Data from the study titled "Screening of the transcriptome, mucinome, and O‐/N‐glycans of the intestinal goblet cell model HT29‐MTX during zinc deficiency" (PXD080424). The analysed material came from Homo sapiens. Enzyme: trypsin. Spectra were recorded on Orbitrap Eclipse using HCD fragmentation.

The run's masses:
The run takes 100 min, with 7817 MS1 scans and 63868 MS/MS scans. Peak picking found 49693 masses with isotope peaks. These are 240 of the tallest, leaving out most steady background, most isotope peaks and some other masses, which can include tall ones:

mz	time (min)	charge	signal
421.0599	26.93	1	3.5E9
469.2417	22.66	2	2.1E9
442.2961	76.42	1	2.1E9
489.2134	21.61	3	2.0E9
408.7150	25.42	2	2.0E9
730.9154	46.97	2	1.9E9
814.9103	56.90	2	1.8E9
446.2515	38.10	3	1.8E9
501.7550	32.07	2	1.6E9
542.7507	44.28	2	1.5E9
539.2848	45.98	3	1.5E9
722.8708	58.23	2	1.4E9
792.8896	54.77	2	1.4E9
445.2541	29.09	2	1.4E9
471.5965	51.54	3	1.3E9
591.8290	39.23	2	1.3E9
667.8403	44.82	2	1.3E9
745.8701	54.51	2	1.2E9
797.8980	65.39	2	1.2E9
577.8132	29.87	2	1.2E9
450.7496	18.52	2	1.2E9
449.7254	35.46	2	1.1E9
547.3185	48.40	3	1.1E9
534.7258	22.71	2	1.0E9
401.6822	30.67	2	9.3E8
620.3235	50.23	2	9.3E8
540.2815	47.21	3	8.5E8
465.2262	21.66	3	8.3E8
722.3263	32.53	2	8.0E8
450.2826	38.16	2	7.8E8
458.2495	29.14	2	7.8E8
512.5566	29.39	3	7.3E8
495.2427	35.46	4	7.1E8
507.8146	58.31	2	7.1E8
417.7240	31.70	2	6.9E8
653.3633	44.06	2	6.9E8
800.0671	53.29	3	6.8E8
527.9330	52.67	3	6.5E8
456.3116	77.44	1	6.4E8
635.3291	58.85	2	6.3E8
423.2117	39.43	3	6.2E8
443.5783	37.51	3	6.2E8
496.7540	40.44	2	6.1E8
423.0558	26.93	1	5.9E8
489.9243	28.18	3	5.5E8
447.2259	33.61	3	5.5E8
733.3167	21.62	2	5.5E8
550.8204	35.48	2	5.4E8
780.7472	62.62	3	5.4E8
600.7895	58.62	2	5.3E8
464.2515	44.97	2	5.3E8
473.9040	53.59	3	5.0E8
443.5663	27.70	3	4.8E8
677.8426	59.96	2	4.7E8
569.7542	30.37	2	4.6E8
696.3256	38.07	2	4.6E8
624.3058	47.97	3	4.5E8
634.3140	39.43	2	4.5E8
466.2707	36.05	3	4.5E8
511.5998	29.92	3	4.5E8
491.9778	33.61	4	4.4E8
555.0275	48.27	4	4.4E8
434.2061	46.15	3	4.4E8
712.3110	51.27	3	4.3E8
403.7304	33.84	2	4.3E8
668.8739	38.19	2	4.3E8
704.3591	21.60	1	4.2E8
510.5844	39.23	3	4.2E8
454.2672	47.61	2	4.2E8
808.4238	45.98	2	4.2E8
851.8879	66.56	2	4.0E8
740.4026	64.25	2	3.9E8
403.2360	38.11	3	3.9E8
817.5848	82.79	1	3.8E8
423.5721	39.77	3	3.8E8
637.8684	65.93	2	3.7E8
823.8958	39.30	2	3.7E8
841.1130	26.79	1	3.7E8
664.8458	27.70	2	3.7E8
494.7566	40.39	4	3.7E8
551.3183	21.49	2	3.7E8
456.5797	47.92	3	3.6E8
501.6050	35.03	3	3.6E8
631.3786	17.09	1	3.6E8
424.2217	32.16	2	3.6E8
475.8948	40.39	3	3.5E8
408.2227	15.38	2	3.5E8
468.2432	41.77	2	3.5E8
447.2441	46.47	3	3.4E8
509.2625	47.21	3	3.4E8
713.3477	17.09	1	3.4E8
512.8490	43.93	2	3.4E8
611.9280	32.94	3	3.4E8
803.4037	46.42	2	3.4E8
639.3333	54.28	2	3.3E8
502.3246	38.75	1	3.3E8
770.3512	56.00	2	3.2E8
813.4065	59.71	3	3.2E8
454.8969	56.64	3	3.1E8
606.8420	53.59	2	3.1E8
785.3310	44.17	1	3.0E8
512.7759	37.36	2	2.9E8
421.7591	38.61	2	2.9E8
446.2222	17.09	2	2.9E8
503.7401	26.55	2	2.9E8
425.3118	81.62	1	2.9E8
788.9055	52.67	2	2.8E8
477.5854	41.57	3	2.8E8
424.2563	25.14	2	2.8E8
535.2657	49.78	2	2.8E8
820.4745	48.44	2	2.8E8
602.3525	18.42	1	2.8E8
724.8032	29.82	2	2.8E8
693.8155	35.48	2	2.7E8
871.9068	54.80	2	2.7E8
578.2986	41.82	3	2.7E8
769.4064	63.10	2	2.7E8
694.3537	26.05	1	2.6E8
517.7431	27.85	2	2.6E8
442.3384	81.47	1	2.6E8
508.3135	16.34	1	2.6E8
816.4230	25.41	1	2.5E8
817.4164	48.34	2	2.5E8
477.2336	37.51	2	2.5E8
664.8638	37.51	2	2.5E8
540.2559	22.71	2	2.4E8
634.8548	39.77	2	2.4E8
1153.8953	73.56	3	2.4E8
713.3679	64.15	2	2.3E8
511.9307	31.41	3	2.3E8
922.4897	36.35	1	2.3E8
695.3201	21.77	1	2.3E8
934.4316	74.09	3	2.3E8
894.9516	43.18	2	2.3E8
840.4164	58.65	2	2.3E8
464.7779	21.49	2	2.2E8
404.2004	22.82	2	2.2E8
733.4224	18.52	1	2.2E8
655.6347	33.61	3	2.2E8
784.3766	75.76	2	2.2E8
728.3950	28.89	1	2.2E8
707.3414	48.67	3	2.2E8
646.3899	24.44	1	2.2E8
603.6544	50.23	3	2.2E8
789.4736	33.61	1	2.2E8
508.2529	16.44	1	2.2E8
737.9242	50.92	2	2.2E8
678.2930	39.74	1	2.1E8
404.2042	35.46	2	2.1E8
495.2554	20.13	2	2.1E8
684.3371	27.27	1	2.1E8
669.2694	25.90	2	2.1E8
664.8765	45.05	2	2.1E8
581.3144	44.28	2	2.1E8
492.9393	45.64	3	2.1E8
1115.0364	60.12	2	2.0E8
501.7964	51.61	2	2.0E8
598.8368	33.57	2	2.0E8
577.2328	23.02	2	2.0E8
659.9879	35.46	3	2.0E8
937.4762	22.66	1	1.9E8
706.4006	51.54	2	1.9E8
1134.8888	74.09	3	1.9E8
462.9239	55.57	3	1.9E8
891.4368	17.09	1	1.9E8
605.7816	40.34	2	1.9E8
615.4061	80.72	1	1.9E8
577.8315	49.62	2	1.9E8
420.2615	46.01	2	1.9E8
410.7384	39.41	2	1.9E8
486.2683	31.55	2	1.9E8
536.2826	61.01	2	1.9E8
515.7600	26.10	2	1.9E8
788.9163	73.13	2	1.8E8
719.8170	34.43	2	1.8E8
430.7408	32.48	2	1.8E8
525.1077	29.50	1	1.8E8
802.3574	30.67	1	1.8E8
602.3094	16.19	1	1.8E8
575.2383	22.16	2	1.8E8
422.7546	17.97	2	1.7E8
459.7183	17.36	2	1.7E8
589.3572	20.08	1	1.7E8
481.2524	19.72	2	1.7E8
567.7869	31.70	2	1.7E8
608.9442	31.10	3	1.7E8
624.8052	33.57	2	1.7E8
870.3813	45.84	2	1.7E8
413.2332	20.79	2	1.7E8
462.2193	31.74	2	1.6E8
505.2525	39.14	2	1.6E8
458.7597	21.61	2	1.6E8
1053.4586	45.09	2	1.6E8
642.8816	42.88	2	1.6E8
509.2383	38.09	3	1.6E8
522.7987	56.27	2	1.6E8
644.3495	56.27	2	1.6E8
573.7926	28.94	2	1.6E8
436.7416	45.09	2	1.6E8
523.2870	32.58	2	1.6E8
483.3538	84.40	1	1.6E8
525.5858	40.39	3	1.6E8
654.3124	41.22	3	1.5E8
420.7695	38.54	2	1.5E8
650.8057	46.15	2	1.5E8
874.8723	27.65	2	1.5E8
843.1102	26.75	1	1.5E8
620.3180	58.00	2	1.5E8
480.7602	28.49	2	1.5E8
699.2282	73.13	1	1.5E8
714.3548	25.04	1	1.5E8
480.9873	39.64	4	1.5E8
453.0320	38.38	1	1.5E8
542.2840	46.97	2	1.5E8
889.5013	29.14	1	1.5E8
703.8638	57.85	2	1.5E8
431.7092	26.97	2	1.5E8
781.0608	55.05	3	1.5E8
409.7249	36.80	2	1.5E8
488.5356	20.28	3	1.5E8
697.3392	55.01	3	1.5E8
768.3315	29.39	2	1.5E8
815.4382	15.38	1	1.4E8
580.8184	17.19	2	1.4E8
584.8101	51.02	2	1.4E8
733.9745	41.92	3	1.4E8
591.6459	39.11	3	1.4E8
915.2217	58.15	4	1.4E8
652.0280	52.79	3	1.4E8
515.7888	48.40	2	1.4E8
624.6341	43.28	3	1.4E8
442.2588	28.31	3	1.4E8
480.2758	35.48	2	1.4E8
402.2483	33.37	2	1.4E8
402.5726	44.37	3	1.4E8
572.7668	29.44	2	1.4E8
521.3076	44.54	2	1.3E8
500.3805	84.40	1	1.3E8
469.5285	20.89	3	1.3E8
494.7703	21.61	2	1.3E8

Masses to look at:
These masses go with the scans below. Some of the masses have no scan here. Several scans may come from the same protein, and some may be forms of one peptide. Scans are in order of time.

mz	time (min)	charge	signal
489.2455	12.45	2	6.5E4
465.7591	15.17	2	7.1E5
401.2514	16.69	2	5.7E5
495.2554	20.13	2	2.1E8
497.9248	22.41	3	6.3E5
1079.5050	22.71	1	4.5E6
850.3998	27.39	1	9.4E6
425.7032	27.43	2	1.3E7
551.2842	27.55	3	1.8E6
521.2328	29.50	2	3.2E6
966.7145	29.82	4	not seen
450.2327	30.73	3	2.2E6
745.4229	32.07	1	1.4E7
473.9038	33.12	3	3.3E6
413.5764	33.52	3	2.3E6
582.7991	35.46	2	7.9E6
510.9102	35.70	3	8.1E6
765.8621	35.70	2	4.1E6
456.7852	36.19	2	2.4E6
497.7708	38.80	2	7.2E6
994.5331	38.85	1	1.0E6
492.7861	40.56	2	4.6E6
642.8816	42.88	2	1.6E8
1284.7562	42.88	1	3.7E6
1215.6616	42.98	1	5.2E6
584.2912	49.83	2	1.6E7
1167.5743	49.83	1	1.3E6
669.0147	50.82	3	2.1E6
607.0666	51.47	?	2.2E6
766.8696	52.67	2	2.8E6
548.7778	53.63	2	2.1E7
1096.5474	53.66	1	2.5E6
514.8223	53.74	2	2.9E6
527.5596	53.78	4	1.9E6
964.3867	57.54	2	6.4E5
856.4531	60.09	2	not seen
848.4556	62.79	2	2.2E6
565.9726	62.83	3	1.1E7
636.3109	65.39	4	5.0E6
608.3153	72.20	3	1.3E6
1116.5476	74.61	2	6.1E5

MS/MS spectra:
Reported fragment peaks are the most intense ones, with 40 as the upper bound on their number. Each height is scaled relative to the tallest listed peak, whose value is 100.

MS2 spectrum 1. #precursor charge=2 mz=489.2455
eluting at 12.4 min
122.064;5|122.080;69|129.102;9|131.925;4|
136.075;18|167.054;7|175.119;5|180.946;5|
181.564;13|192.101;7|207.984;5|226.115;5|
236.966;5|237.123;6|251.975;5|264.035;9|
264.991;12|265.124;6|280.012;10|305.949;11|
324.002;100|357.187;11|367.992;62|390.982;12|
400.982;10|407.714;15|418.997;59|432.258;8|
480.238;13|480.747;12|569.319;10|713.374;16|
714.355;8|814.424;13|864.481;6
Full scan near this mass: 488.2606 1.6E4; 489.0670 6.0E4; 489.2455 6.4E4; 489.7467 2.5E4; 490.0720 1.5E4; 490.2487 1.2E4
Call: YTGSHKER (99%)
Source protein: Tubulin polymerization-promoting protein family member 3 (TPPP3, Q9BW30)
Peak identities:
175.119: y1
432.258: y3
569.319: y4
713.374: y6
357.187: y6^2
814.424: y7
407.714: y7^2
265.124: b2
237.123: a2
480.238: prec-18^2
136.075: Imm-Y

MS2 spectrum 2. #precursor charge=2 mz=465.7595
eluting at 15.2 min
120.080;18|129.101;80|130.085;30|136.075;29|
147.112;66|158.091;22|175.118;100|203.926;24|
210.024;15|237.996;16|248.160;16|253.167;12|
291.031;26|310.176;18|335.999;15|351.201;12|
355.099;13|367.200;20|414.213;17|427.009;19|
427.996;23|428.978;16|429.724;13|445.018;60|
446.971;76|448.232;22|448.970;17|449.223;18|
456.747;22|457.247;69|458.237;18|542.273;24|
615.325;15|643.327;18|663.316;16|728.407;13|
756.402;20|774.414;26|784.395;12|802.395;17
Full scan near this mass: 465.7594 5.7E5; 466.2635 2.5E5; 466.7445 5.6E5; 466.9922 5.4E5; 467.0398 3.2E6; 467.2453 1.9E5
Call: RQEQTLR (99%)
Source protein: Epiplakin (EPPK1, P58107)
Peak identities:
175.118: y1
774.414: y6
414.213: b3
542.273: b4
643.327: b5
756.402: b6
158.091: y1-17
615.325: a5
728.407: a6
457.247: prec-17^2

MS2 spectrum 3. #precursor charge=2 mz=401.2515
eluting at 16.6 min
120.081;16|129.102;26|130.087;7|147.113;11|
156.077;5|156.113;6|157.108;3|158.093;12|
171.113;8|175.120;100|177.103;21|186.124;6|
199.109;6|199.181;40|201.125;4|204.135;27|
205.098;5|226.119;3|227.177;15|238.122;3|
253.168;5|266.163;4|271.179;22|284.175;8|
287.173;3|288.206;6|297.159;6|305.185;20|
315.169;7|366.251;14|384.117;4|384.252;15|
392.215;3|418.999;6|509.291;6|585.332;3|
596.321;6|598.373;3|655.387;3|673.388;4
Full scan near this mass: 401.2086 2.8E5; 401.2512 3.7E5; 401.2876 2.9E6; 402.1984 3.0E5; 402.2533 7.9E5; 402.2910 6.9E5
Call: KADRLAK (60%); else something else (40%)
Source protein: Amine oxidase [flavin-containing] A (MAOA, P21397), if the peptide is right
Peak identities:
147.113: y1
673.388: y6
315.169: b3
655.387: b6
129.102: y1-18
130.087: y1-17
201.125: y2-17
585.332: y5-17
297.159: b3-18
287.173: a3

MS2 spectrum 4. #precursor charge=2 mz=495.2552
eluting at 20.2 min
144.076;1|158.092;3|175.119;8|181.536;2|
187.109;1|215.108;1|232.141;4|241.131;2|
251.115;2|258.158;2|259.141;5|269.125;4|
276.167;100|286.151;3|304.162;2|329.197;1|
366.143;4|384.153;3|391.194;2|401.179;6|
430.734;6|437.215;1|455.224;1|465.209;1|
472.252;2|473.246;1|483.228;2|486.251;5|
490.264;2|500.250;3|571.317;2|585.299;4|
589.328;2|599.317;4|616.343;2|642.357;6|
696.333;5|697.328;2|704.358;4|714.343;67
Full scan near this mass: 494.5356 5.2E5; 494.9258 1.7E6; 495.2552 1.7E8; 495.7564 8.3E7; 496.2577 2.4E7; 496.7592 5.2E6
Call: NYIVVDE[-18.0106]R (70%); else NYIVVD[-18.0106]ER (20%)
Source protein: Unconventional myosin-XVIIIa (MYO18A, Q92614)
Peak identities for the first candidate:
175.119: y1
286.151: y2
401.179: y3
500.250: y4
599.317: y5
391.194: b3
490.264: b4
589.328: b5
704.358: b6
158.092: y1-17
269.125: y2-17
384.153: y3-17
483.228: y4-17
472.252: b4-18
473.246: b4-17
571.317: b5-18
486.251: prec-18^2

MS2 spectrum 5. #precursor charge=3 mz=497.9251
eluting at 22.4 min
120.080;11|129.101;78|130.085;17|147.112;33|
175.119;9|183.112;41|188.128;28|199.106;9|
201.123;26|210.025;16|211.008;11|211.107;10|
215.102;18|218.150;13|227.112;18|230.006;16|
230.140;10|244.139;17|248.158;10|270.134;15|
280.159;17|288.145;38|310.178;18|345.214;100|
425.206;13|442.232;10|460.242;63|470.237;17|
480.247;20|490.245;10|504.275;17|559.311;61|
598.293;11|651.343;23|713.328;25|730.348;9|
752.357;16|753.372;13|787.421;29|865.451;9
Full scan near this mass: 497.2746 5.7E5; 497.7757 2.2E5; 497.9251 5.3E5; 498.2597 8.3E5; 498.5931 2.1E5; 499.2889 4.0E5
Call: SRPEQDKFSQAAK (99%)
Source protein: Dynactin subunit 2 (DCTN2, Q13561)
Peak identities:
147.112: y1
218.150: y2
504.275: y5
651.343: y6
244.139: b2
470.237: b4
598.293: b5
713.328: b6
129.101: y1-18
130.085: y1-17
201.123: y2-17
227.112: b2-17
120.080: Imm-F

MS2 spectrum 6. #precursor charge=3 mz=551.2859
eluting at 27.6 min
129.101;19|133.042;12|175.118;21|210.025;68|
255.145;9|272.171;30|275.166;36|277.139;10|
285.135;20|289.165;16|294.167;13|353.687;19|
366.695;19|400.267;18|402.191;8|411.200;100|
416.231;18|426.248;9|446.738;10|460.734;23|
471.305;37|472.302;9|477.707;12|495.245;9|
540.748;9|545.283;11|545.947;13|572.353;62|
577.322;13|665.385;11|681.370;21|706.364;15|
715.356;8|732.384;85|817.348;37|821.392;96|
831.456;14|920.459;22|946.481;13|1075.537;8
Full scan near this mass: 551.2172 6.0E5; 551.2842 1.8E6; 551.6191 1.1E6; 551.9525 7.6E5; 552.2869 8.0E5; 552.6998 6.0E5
Call: HRSPVEDVC[+57.0215]TAKPR (99%)
Source protein: Antithrombin-III (SERPINC1, P41361, Bos taurus), a common contaminant
Peak identities:
175.118: y1
272.171: y2
400.267: y3
471.305: y4
572.353: y5
732.384: y6
366.695: y6^2
831.456: y7
416.231: y7^2
946.481: y8
294.167: b2
577.322: b5
289.165: b5^2
706.364: b6
353.687: b6^2
821.392: b7
411.200: b7^2
920.459: b8
460.734: b8^2
540.748: b9^2
255.145: y2-17
715.356: y6-17
277.139: b2-17
402.191: b7-18^2
545.283: prec-18^3
133.042: Imm-C(cam)

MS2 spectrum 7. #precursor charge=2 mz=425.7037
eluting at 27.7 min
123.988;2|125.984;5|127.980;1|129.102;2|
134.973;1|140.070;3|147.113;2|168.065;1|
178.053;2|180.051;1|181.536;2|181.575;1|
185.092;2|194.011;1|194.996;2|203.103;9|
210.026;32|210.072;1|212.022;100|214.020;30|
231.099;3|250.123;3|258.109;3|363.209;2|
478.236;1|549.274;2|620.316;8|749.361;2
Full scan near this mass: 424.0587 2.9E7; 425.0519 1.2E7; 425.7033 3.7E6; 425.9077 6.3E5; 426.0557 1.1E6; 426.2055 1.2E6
Call: TEAADLCK (90%)
Source protein: CD44 antigen (CD44, P16070)
Peak identities:
147.113: y1
250.123: y2
363.209: y3
478.236: y4
549.274: y5
620.316: y6
749.361: y7
231.099: b2
129.102: y1-18
203.103: a2

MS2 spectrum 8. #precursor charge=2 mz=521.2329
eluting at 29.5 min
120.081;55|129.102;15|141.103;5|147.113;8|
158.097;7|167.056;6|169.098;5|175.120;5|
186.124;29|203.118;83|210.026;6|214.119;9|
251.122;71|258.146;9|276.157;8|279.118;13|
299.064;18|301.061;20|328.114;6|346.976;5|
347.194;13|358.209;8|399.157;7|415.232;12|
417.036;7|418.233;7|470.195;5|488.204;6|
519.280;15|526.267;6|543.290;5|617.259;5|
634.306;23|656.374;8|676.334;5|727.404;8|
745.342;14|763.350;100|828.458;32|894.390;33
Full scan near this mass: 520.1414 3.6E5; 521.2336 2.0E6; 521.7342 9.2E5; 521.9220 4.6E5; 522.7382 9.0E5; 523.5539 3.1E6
Call: FMEDTAAEK (99%)
Source protein: Aminoacylase-1 (ACY1, Q03154)
Peak identities:
147.113: y1
276.157: y2
347.194: y3
418.233: y4
519.280: y5
634.306: y6
763.350: y7
894.390: y8
279.118: b2
129.102: y1-18
258.146: y2-18
745.342: y7-18
251.122: a2
120.081: Imm-F
Another precursor seems to contribute: NVTAIQGPGGK, 2+, precursor 521.29. Ions: b2 214.119, y4 358.209, y5 415.232, y6 543.290, y7 656.374, y9 828.458

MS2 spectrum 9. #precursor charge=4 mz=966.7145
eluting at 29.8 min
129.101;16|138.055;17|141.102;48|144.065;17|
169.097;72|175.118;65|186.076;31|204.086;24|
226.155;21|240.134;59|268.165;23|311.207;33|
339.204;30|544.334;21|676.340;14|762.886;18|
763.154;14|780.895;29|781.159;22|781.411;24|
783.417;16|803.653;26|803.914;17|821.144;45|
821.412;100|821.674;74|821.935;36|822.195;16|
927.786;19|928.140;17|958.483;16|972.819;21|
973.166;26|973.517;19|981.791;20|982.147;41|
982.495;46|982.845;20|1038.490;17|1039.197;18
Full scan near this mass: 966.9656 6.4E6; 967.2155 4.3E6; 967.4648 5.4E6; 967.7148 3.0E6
Call: unknown

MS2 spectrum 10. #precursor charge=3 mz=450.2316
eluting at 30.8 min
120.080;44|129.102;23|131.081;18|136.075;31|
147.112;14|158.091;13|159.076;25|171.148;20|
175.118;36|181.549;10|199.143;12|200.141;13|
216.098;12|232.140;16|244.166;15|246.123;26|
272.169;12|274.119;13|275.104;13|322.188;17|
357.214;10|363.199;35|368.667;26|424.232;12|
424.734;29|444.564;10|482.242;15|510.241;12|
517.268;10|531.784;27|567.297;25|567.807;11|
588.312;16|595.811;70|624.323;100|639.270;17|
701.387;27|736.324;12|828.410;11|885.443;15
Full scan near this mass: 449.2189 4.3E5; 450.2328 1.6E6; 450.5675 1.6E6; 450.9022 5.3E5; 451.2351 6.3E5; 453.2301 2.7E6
Call: TGGAVDRLTDTSR (99%)
Source protein: Tubulin polymerization-promoting protein family member 3 (TPPP3, Q9BW30)
Peak identities:
175.118: y1
363.199: y3
424.734: y7^2
482.242: y8^2
531.784: y9^2
567.297: y10^2
595.811: y11^2
624.323: y12^2
159.076: b2
216.098: b3
158.091: y1-17
131.081: a2
444.564: prec-17^3

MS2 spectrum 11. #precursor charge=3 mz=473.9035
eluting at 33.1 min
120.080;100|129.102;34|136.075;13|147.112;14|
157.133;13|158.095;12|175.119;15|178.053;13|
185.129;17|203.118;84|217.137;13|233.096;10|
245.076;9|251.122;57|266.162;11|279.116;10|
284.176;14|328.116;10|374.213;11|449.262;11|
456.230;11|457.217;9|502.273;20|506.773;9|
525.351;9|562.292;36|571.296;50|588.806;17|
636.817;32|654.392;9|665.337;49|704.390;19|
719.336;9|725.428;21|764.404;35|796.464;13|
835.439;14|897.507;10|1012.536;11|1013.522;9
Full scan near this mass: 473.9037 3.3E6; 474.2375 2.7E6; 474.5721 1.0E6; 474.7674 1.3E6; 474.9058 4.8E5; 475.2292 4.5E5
Relative to scan 8, the neutral mass is about 378.24 Da heavier. Recurring here: that scan's b2 and y1. Shifted by that mass: that scan's y2 to 654.392 (y5 here), y3 to 725.428 (y6 here), y4 to 796.464 (y7 here), y5 to 897.507 (y8 here), y6 to 1012.536 (y9 here).
Call: FMEDTAAEKLHK (99%)
Source protein: Aminoacylase-1 (ACY1, Q03154)
Peak identities:
147.112: y1
284.176: y2
525.351: y4
654.392: y5
725.428: y6
796.464: y7
897.507: y8
449.262: y8^2
1012.536: y9
506.773: y9^2
571.296: y10^2
636.817: y11^2
279.116: b2
129.102: y1-18
266.162: y2-18
562.292: y10-18^2
251.122: a2
245.076: int ED
120.080: Imm-F
Another precursor seems to contribute: LAVYQAGAR, 2+, precursor 474.77. Ions: y1 175.119, b2 185.129, y4 374.213, y5 502.273, y6 665.337, y7 764.404, y8 835.439

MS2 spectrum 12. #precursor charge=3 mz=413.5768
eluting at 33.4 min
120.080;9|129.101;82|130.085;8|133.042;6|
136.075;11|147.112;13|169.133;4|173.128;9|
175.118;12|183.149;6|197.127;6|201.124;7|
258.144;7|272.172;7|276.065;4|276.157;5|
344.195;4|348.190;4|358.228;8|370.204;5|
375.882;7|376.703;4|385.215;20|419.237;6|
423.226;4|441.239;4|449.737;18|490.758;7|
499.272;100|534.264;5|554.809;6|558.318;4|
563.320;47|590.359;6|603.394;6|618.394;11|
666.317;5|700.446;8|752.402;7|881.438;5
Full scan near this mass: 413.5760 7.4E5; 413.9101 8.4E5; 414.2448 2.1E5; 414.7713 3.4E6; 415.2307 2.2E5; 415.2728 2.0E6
Call: LKVEGHRFPR (99%)
Source protein: Aminoacylase-1 (ACY1, Q03154)
Peak identities:
175.118: y1
272.172: y2
419.237: y3
385.215: y6^2
449.737: y7^2
499.272: y8^2
563.320: y9^2
375.882: y9^3
558.318: y4-17
348.190: y5-17^2
752.402: y6-17
376.703: y6-17^2
881.438: y7-17
490.758: y8-17^2
554.809: y9-17^2
441.239: int HRF
120.080: Imm-F

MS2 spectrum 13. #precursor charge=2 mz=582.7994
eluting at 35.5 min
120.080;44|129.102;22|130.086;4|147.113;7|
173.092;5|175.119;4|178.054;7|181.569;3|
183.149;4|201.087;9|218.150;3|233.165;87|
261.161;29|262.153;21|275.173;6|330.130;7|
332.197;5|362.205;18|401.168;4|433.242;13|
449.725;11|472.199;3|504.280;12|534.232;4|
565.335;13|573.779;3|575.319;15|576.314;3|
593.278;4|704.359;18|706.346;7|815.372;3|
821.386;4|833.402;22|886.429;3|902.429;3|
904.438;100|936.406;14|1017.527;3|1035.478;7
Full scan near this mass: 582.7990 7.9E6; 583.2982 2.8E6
Call: FIAEEAAASGAK (99%)
Source protein: Inositol monophosphatase 2 (IMPA2, O14732)
Peak identities:
147.113: y1
218.150: y2
275.173: y3
362.205: y4
433.242: y5
504.280: y6
575.319: y7
704.359: y8
833.402: y9
904.438: y10
1017.527: y11
261.161: b2
332.197: b3
129.102: y1-18
130.086: y1-17
886.429: y10-18
233.165: a2
173.092: int AE-28
201.087: int AE
330.130: int AEE
401.168: int AEEA
120.080: Imm-F

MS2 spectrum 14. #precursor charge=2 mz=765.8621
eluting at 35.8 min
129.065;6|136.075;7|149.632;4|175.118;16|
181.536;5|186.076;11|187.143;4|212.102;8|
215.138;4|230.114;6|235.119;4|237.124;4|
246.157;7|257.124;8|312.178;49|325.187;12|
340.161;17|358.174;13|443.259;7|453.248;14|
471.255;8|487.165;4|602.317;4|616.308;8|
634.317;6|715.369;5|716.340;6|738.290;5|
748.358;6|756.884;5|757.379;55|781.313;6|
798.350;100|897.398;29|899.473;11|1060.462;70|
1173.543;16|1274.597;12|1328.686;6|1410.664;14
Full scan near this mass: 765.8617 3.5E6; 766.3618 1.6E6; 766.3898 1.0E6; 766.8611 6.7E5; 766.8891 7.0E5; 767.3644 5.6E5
Call: GAQTLYVPNC[+57.0215]DHR (99%)
Source protein: Insulin-like growth factor-binding protein 6 (IGFBP6, P24592)
Peak identities:
175.118: y1
312.178: y2
897.398: y7
1060.462: y8
1173.543: y9
1274.597: y10
129.065: b2
257.124: b3
358.174: b4
471.255: b5
634.317: b6
781.313: y6-17
340.161: b4-18
453.248: b5-18
616.308: b6-18
715.369: b7-18
443.259: a5
187.143: int TL-28
212.102: int PN
215.138: int TL
230.114: int QT
136.075: Imm-Y

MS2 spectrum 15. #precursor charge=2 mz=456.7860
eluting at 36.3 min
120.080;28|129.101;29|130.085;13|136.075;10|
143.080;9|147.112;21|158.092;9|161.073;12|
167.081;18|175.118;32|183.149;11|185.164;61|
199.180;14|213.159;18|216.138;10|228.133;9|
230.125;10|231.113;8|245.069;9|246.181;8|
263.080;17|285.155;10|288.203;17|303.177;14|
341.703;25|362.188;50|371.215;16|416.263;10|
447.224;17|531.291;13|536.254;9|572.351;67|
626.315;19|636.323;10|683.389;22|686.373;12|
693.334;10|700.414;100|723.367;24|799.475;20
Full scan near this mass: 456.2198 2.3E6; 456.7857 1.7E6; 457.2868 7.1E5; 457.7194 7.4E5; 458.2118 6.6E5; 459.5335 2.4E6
Call: IVQGVQLR (99%)
Source protein: Brain-specific serine protease 4 (PRSS22, Q9GZN4)
Peak identities:
175.118: y1
288.203: y2
416.263: y3
572.351: y5
700.414: y6
799.475: y7
213.159: b2
158.092: y1-17
683.389: y6-17
185.164: a2
228.133: int VQ
285.155: int VQG

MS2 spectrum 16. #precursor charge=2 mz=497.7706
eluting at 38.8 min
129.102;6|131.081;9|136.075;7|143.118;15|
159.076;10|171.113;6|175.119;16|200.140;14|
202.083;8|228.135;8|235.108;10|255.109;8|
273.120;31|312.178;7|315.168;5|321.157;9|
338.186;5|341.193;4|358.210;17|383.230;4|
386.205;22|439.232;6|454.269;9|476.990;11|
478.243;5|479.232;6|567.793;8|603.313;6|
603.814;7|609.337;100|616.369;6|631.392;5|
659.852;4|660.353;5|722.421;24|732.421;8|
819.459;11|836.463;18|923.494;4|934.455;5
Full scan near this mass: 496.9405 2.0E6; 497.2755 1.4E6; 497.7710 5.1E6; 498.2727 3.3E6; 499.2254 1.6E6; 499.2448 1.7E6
Call: ASNLIGTYR (99%)
Source protein: Tumor necrosis factor receptor superfamily member 21 (TNFRSF21, O75509)
Peak identities:
175.119: y1
338.186: y2
439.232: y3
609.337: y5
722.421: y6
836.463: y7
923.494: y8
159.076: b2
273.120: b3
386.205: b4
321.157: y2-17
478.243: y4-18
479.232: y4-17
255.109: b3-18
131.081: a2
358.210: a4
143.118: int IG-28
171.113: int IG
200.140: int NL-28
202.083: int SN
228.135: int NL
315.168: int SNL
136.075: Imm-Y

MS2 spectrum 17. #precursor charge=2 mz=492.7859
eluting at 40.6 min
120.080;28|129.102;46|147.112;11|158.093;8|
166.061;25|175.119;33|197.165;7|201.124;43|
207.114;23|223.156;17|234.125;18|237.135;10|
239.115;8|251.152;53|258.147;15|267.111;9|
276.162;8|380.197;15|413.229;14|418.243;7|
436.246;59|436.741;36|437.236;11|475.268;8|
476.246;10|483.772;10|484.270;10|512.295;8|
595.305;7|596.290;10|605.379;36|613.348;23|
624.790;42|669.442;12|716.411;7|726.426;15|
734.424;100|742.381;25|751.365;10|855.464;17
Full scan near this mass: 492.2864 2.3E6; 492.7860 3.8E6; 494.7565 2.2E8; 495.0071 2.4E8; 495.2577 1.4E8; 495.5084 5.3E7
Call: LHEAVFLR (99%)
Source protein: Aminoacylase-1 (ACY1, Q03154)
Peak identities:
175.119: y1
605.379: y5
734.424: y6
436.246: y7^2
251.152: b2
380.197: b3
158.093: y1-17
418.243: y3-17
716.411: y6-18
223.156: a2
484.270: prec-17^2
239.115: int HE-28
267.111: int HE
120.080: Imm-F

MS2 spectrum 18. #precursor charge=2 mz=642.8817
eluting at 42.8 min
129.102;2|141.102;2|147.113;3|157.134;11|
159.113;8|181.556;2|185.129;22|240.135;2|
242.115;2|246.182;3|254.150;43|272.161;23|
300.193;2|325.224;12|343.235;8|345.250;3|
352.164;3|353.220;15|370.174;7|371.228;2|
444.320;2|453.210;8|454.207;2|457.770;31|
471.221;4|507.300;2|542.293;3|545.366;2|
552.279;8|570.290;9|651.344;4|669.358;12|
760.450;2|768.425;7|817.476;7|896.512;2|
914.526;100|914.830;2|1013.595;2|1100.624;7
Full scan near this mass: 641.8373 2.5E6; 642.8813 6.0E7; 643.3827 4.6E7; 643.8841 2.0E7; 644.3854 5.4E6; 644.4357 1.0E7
Call: LASVPGSQTVVVK (99%)
Source protein: Podocalyxin (PODXL, O00592)
Peak identities:
147.113: y1
246.182: y2
345.250: y3
444.320: y4
545.366: y5
760.450: y7
817.476: y8
914.526: y9
457.770: y9^2
1013.595: y10
507.300: y10^2
1100.624: y11
185.129: b2
272.161: b3
371.228: b4
129.102: y1-18
896.512: y9-18
254.150: b3-18
353.220: b4-18
157.134: a2
343.235: a4
242.115: int PGS
300.193: int TVV
370.174: int PGSQ
471.221: int PGSQT
570.290: int PGSQTV

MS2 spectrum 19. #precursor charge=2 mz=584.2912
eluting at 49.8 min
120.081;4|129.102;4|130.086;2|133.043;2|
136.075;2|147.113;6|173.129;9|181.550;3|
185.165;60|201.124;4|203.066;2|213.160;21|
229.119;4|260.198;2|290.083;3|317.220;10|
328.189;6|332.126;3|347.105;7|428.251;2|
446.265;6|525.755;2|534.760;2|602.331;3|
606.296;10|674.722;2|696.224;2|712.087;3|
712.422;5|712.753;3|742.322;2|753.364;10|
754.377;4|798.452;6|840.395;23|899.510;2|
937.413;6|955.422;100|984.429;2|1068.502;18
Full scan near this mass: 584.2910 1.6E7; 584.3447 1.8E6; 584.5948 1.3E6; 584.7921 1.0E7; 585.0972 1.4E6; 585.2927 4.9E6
Call: VLDSFC[+57.0215]EGLK (99%)
Source protein: Hemoglobin fetal subunit beta (P02081, Bos taurus) (or a close relative), a common contaminant
Peak identities:
147.113: y1
260.198: y2
317.220: y3
446.265: y4
606.296: y5
753.364: y6
840.395: y7
955.422: y8
1068.502: y9
534.760: y9^2
213.160: b2
328.189: b3
129.102: y1-18
130.086: y1-17
428.251: y4-18
937.413: y8-18
525.755: y9-18^2
185.165: a2
201.124: int LD-28
203.066: int DS
229.119: int LD
290.083: int C[+57.0215]E
347.105: int C[+57.0215]EG
120.081: Imm-F
133.043: Imm-C(cam)

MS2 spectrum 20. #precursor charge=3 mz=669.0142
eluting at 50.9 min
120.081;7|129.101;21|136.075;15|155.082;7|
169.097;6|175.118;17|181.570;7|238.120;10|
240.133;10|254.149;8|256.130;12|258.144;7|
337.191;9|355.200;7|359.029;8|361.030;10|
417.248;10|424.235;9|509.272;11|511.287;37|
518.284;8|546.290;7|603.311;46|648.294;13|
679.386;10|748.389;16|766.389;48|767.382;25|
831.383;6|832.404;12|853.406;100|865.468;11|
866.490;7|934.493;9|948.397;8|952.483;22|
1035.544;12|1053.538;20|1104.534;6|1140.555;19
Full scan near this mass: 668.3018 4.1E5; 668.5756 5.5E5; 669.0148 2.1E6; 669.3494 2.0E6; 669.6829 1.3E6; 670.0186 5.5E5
Call: KEPGVPASVSTVSYGELER (99%)
Source protein: Isoform 2 of Myosin-14 (MYH14, Q7Z406-2)
Peak identities:
175.118: y1
417.248: y3
546.290: y4
603.311: y5
853.406: y7
952.483: y8
1140.555: y10
258.144: b2
355.200: b3
511.287: b5
679.386: b7
865.468: b9
1053.538: b11
240.133: b2-18
337.191: b3-18
169.097: b3-18^2
748.389: b8-18
424.235: b9-18^2
934.493: b10-18
1035.544: b11-18
518.284: b11-18^2
155.082: int PG
238.120: int PAS-18
254.149: int PGV
256.130: int PAS
509.272: int PGVPAS
136.075: Imm-Y

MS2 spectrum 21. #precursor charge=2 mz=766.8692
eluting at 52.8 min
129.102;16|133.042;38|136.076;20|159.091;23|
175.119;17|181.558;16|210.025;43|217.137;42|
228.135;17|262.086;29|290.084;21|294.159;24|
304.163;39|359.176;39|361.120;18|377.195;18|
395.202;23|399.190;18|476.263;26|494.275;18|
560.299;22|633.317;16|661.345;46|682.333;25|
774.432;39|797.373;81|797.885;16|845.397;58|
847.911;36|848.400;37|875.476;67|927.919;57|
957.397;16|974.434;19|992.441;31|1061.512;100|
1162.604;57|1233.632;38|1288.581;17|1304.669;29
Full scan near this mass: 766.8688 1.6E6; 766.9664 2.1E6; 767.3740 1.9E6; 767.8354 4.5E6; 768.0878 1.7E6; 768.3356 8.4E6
Call: MINLSEPDTIDER (99%)
Source protein: Plastin-1 (PLS1, Q14651)
Peak identities:
175.119: y1
304.163: y2
633.317: y5
845.397: y7
974.434: y8
1288.581: y11
359.176: b3
957.397: y8-17
217.137: a2
Another precursor seems to contribute: VGHTVGMDC[+57.0215]QEC[+57.0215]TC[+57.0215]EAATWTLTC[+57.0215]RPK, 4+, precursor 767.84. Ions: b4 395.202, y4 560.299, y5 661.345, b7 682.333, y6 774.432, y7 875.476, y9 1162.604, y10 1233.632, y11 1304.669

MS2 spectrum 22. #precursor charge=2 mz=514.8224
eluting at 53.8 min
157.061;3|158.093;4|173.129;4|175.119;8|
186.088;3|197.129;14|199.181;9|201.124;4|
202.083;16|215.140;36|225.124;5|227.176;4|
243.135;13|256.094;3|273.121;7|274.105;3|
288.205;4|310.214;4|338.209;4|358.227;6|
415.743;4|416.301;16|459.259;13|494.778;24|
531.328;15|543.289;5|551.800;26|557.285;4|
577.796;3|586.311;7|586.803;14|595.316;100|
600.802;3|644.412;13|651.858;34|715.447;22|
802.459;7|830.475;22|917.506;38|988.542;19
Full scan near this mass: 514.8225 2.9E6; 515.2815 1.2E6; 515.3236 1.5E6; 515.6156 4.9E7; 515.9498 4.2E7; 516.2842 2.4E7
Call: LLLQLEATK (40%); else something else (60%)
Source protein: Dynactin subunit 2 (DCTN2, Q13561), if the peptide is right
Peak identities:
802.459: y7
227.176: b2
199.181: a2

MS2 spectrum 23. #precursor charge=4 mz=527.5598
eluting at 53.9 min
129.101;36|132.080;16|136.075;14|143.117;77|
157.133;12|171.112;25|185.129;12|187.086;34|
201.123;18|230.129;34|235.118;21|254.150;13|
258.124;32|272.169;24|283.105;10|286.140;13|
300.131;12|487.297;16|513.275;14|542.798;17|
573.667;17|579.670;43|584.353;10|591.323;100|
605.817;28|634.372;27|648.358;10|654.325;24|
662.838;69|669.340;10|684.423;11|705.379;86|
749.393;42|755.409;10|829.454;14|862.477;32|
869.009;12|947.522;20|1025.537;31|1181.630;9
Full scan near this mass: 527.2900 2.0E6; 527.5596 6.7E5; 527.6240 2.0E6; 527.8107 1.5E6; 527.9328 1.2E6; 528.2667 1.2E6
Call: LASVPGSQTVVVKEITIHTK (60%); else something else (40%)
Source protein: Podocalyxin (PODXL, O00592), if the peptide is right
Peak identities:
584.353: y10^2
684.423: y12^2
869.009: y16^2
579.670: y16^3
185.129: b2
129.101: y1-18
254.150: b3-18
157.133: a2

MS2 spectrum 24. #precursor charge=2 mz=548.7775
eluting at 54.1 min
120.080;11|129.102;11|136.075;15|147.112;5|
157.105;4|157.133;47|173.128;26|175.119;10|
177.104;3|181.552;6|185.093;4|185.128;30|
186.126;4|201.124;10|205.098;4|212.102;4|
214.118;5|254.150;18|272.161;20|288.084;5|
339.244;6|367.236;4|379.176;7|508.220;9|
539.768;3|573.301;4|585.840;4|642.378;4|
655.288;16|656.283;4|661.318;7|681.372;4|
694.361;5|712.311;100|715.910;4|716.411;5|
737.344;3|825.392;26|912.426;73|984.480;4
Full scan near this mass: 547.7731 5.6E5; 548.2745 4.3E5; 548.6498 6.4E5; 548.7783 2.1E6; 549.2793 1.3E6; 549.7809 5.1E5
Call: ALSIGFETCR (99%)
Source protein: CD44 antigen (CD44, P16070)
Peak identities:
175.119: y1
379.176: y3
508.220: y4
655.288: y5
712.311: y6
825.392: y7
912.426: y8
185.128: b2
272.161: b3
254.150: b3-18
367.236: b4-18
157.133: a2
539.768: prec-18^2
173.128: int LS-28
177.104: int GF-28
201.124: int LS
205.098: int GF
120.080: Imm-F

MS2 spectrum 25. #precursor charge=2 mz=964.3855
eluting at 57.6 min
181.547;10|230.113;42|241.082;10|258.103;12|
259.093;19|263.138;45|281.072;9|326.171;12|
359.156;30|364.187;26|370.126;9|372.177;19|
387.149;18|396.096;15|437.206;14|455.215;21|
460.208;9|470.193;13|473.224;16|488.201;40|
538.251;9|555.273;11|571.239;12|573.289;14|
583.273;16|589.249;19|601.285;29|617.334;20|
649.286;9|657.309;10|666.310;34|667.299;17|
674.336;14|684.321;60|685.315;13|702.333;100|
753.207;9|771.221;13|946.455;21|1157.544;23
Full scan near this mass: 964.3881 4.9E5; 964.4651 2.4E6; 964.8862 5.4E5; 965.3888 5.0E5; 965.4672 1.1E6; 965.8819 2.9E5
Call: C[+39.9949]HDC[+57.0215]SQPC[+57.0215]PWPMIEK (40%); else something else (60%)
Source protein: Tumor necrosis factor receptor superfamily member 21 (TNFRSF21, O75509), if the peptide is right
Peak identities:
617.334: y5
1157.544: y9
281.072: b2
396.096: b3
771.221: b6
753.207: b6-18

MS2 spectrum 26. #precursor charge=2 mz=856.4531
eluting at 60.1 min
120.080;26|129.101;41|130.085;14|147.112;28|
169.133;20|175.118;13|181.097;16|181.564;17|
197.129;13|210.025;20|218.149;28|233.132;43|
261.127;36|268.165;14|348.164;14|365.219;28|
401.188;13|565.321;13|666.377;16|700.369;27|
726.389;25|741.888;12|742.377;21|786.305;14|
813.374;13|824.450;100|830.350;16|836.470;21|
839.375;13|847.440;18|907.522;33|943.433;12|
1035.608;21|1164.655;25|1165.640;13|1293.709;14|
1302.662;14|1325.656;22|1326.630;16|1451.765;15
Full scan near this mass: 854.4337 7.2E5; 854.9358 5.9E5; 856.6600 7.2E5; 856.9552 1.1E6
Call: M[+15.9949]LSAEEKAAVTSLFAK (99%)
Source protein: Hemoglobin fetal subunit beta (P02081, Bos taurus) (or a close relative), a common contaminant
Peak identities:
147.112: y1
218.149: y2
365.219: y3
666.377: y6
907.522: y9
1035.608: y10
1164.655: y11
1293.709: y12
1451.765: y14
726.389: y14^2
261.127: b2
348.164: b3
129.101: y1-18
130.085: y1-17
197.129: b2-64
401.188: b4-18
233.132: a2
824.450: prec-64^2
847.440: prec-18^2
120.080: Imm-F

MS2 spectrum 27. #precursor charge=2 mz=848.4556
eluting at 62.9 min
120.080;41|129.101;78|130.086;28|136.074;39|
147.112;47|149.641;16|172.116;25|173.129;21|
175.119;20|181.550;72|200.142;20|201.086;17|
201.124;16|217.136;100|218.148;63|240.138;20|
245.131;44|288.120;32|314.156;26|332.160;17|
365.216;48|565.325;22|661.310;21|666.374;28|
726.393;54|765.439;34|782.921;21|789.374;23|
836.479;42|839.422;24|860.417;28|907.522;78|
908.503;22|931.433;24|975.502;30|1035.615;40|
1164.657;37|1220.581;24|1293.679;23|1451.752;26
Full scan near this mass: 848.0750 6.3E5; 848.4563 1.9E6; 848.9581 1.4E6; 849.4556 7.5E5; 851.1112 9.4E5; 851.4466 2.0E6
Compared with scan 26, the neutral mass is about 15.99 Da lighter. The peaks in common include scan 26's y2, y3, y6, y9, y10, y11, y14 and y14^2. Moved by the same mass: scan 26's b2 to 245.131.
Call: MLSAEEKAAVTSLFAK (99%)
Source protein: Hemoglobin fetal subunit beta (P02081, Bos taurus) (or a close relative), a common contaminant
Peak identities:
147.112: y1
218.148: y2
365.216: y3
565.325: y5
666.374: y6
765.439: y7
836.479: y8
907.522: y9
1035.615: y10
1164.657: y11
1293.679: y12
1451.752: y14
726.393: y14^2
782.921: y15^2
245.131: b2
332.160: b3
789.374: b7
860.417: b8
931.433: b9
129.101: y1-18
130.086: y1-17
201.124: y2-17
314.156: b3-18
217.136: a2
201.086: int AE
120.080: Imm-F

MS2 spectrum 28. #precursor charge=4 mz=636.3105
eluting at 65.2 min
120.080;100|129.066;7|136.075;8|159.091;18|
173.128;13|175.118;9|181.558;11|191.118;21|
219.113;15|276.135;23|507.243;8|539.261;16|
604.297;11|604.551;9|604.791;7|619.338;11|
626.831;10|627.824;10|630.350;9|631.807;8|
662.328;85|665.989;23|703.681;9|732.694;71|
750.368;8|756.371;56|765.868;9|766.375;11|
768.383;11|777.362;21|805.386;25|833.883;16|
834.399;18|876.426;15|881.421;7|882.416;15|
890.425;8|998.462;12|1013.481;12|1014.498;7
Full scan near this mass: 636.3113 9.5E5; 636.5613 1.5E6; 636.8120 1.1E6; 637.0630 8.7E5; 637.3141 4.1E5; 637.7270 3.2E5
Call: GAFASLSELHC[+57.0215]DKLHVDPENFR (99%)
Source protein: Hemoglobin fetal subunit beta (P02081, Bos taurus) (or a close relative), a common contaminant
Peak identities:
175.118: y1
662.328: y5
777.362: y6
876.426: y7
1013.481: y8
507.243: y8^2
627.824: y10^2
833.883: y13^2
890.425: y14^2
998.462: y16^2
665.989: y16^3
703.681: y17^3
732.694: y18^3
756.371: y19^3
805.386: y20^3
604.297: y20^4
129.066: b2
276.135: b3
881.421: y14-18^2
631.807: prec-18^4
191.118: int AF-28
219.113: int AF
120.080: Imm-F
604.551: y20^4 isotope

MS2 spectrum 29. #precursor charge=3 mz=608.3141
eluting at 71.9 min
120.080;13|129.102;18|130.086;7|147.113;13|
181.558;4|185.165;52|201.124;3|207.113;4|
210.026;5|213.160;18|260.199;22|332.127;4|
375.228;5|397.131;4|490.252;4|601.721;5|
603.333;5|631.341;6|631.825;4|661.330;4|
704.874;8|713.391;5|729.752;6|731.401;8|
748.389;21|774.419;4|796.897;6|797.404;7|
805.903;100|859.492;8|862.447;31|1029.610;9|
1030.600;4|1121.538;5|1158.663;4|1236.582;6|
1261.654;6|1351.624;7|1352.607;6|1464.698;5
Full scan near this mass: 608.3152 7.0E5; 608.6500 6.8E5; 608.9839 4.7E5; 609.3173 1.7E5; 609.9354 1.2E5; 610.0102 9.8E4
Compared with scan 19, the neutral mass is about 655.35 Da heavier. Recurring here: that scan's b2, y1 and y2. Shifted by that mass, divided by the ion's charge: that scan's y5 to 1261.654 (y11 here), y9^2 to 862.447 (y15^2 here).
Call: VLDSFCEGLKQLDDLK (99%)
Source protein: Hemoglobin fetal subunit beta (P02081, Bos taurus) (or a close relative), a common contaminant
Peak identities:
147.113: y1
260.199: y2
375.228: y3
490.252: y4
603.333: y5
731.401: y6
859.492: y7
1029.610: y9
1158.663: y10
1261.654: y11
631.341: y11^2
704.874: y12^2
748.389: y13^2
805.903: y14^2
862.447: y15^2
213.160: b2
129.102: y1-18
130.086: y1-17
713.391: y6-18
796.897: y14-18^2
185.165: a2
120.080: Imm-F
797.404: y14-18^2 isotope

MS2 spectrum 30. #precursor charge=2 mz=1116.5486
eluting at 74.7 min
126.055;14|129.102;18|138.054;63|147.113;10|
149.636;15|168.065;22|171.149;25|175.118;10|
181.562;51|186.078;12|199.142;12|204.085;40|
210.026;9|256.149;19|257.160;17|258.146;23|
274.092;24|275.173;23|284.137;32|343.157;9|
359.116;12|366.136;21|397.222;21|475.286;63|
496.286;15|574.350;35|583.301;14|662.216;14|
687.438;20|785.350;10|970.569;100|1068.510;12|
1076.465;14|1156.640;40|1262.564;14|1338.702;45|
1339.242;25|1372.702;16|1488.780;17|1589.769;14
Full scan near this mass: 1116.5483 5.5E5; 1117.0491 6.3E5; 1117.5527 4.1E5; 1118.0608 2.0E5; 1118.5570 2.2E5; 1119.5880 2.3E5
Call: VVGGEDSTDSEWPWIVSIQK (90%)
Source protein: Brain-specific serine protease 4 (PRSS22, Q9GZN4)
Peak identities:
147.113: y1
275.173: y2
475.286: y4
574.350: y5
687.438: y6
970.569: y8
1156.640: y9
1372.702: y11
199.142: b2
129.102: y1-18
257.160: y2-18
258.146: y2-17
171.149: a2
343.157: int VGGE
359.116: int GGED
397.222: int PWI
583.301: int WPWI

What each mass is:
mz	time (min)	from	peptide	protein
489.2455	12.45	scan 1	YTGSHKER	TPPP3
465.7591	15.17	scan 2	RQEQTLR	EPPK1
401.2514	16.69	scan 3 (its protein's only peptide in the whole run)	KADRLAK (uncertain)	MAOA, if the peptide is right (rests on one peptide)
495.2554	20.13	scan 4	NYIVVDE[-18.0106]R (site uncertain)	MYO18A
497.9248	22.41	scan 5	SRPEQDKFSQAAK	DCTN2
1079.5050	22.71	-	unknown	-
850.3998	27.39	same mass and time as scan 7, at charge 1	TEAADLCK	CD44
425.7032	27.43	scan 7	TEAADLCK	CD44
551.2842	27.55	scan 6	HRSPVEDVC[+57.0215]TAKPR	SERPINC1 of Bos taurus, a contaminant
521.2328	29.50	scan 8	FMEDTAAEK	ACY1
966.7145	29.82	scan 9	unknown	-
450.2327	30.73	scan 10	TGGAVDRLTDTSR	TPPP3
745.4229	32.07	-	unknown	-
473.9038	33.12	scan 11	FMEDTAAEKLHK	ACY1
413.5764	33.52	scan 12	LKVEGHRFPR	ACY1
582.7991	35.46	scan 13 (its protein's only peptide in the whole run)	FIAEEAAASGAK	IMPA2 (rests on one peptide)
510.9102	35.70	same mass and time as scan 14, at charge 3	GAQTLYVPNC[+57.0215]DHR	IGFBP6
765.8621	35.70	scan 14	GAQTLYVPNC[+57.0215]DHR	IGFBP6
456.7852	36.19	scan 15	IVQGVQLR	PRSS22
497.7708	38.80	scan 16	ASNLIGTYR	TNFRSF21
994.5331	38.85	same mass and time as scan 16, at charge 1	ASNLIGTYR	TNFRSF21
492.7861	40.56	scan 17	LHEAVFLR	ACY1
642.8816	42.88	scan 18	LASVPGSQTVVVK	PODXL
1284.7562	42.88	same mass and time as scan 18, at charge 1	LASVPGSQTVVVK	PODXL
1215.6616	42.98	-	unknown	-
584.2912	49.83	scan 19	VLDSFC[+57.0215]EGLK	Hemoglobin fetal subunit beta (P02081) of Bos taurus (or a close relative), a contaminant
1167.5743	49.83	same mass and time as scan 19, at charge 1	VLDSFC[+57.0215]EGLK	Hemoglobin fetal subunit beta (P02081) of Bos taurus (or a close relative), a contaminant
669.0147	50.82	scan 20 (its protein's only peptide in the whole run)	KEPGVPASVSTVSYGELER	MYH14 (rests on one peptide)
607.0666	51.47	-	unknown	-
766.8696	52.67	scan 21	MINLSEPDTIDER	PLS1
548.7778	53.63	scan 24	ALSIGFETCR	CD44
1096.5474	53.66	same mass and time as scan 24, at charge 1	ALSIGFETCR	CD44
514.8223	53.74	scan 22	LLLQLEATK (only a guess)	DCTN2, if the peptide is right
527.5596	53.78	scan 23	LASVPGSQTVVVKEITIHTK (uncertain)	PODXL, if the peptide is right
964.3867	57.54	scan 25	C[+39.9949]HDC[+57.0215]SQPC[+57.0215]PWPMIEK (only a guess)	TNFRSF21, if the peptide is right
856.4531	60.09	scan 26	M[+15.9949]LSAEEKAAVTSLFAK	Hemoglobin fetal subunit beta (P02081) of Bos taurus (or a close relative), a contaminant
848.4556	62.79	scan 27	MLSAEEKAAVTSLFAK	Hemoglobin fetal subunit beta (P02081) of Bos taurus (or a close relative), a contaminant
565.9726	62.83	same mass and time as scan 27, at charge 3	MLSAEEKAAVTSLFAK	Hemoglobin fetal subunit beta (P02081) of Bos taurus (or a close relative), a contaminant
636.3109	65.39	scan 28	GAFASLSELHC[+57.0215]DKLHVDPENFR	Hemoglobin fetal subunit beta (P02081) of Bos taurus (or a close relative), a contaminant
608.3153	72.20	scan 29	VLDSFCEGLKQLDDLK	Hemoglobin fetal subunit beta (P02081) of Bos taurus (or a close relative), a contaminant
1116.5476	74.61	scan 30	VVGGEDSTDSEWPWIVSIQK	PRSS22

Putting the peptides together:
- Scans 1 and 10: 2 peptides of Tubulin polymerization-promoting protein family member 3 (TPPP3, Q9BW30). These scans cover residues 118-138 of its 176 residues.
- Scans 7 and 24: 2 peptides of CD44 antigen (CD44, P16070). These scans cover residues 47-54 and 69-78 of its 742 residues.
- Scans 8, 11, 12 and 17: 4 peptides of Aminoacylase-1 (ACY1, Q03154). These scans cover residues 128-137, 210-221 and 379-386 of its 408 residues.
- Scans 15 and 30: 2 peptides of Brain-specific serine protease 4 (PRSS22, Q9GZN4). These scans cover residues 50-69 and 288-295 of its 317 residues.
- Scans 19, 26, 27, 28 and 29: 4 peptides of Hemoglobin fetal subunit beta (P02081, Bos taurus), a common contaminant. These scans cover residues 1-16 and 66-103 of its 145 residues.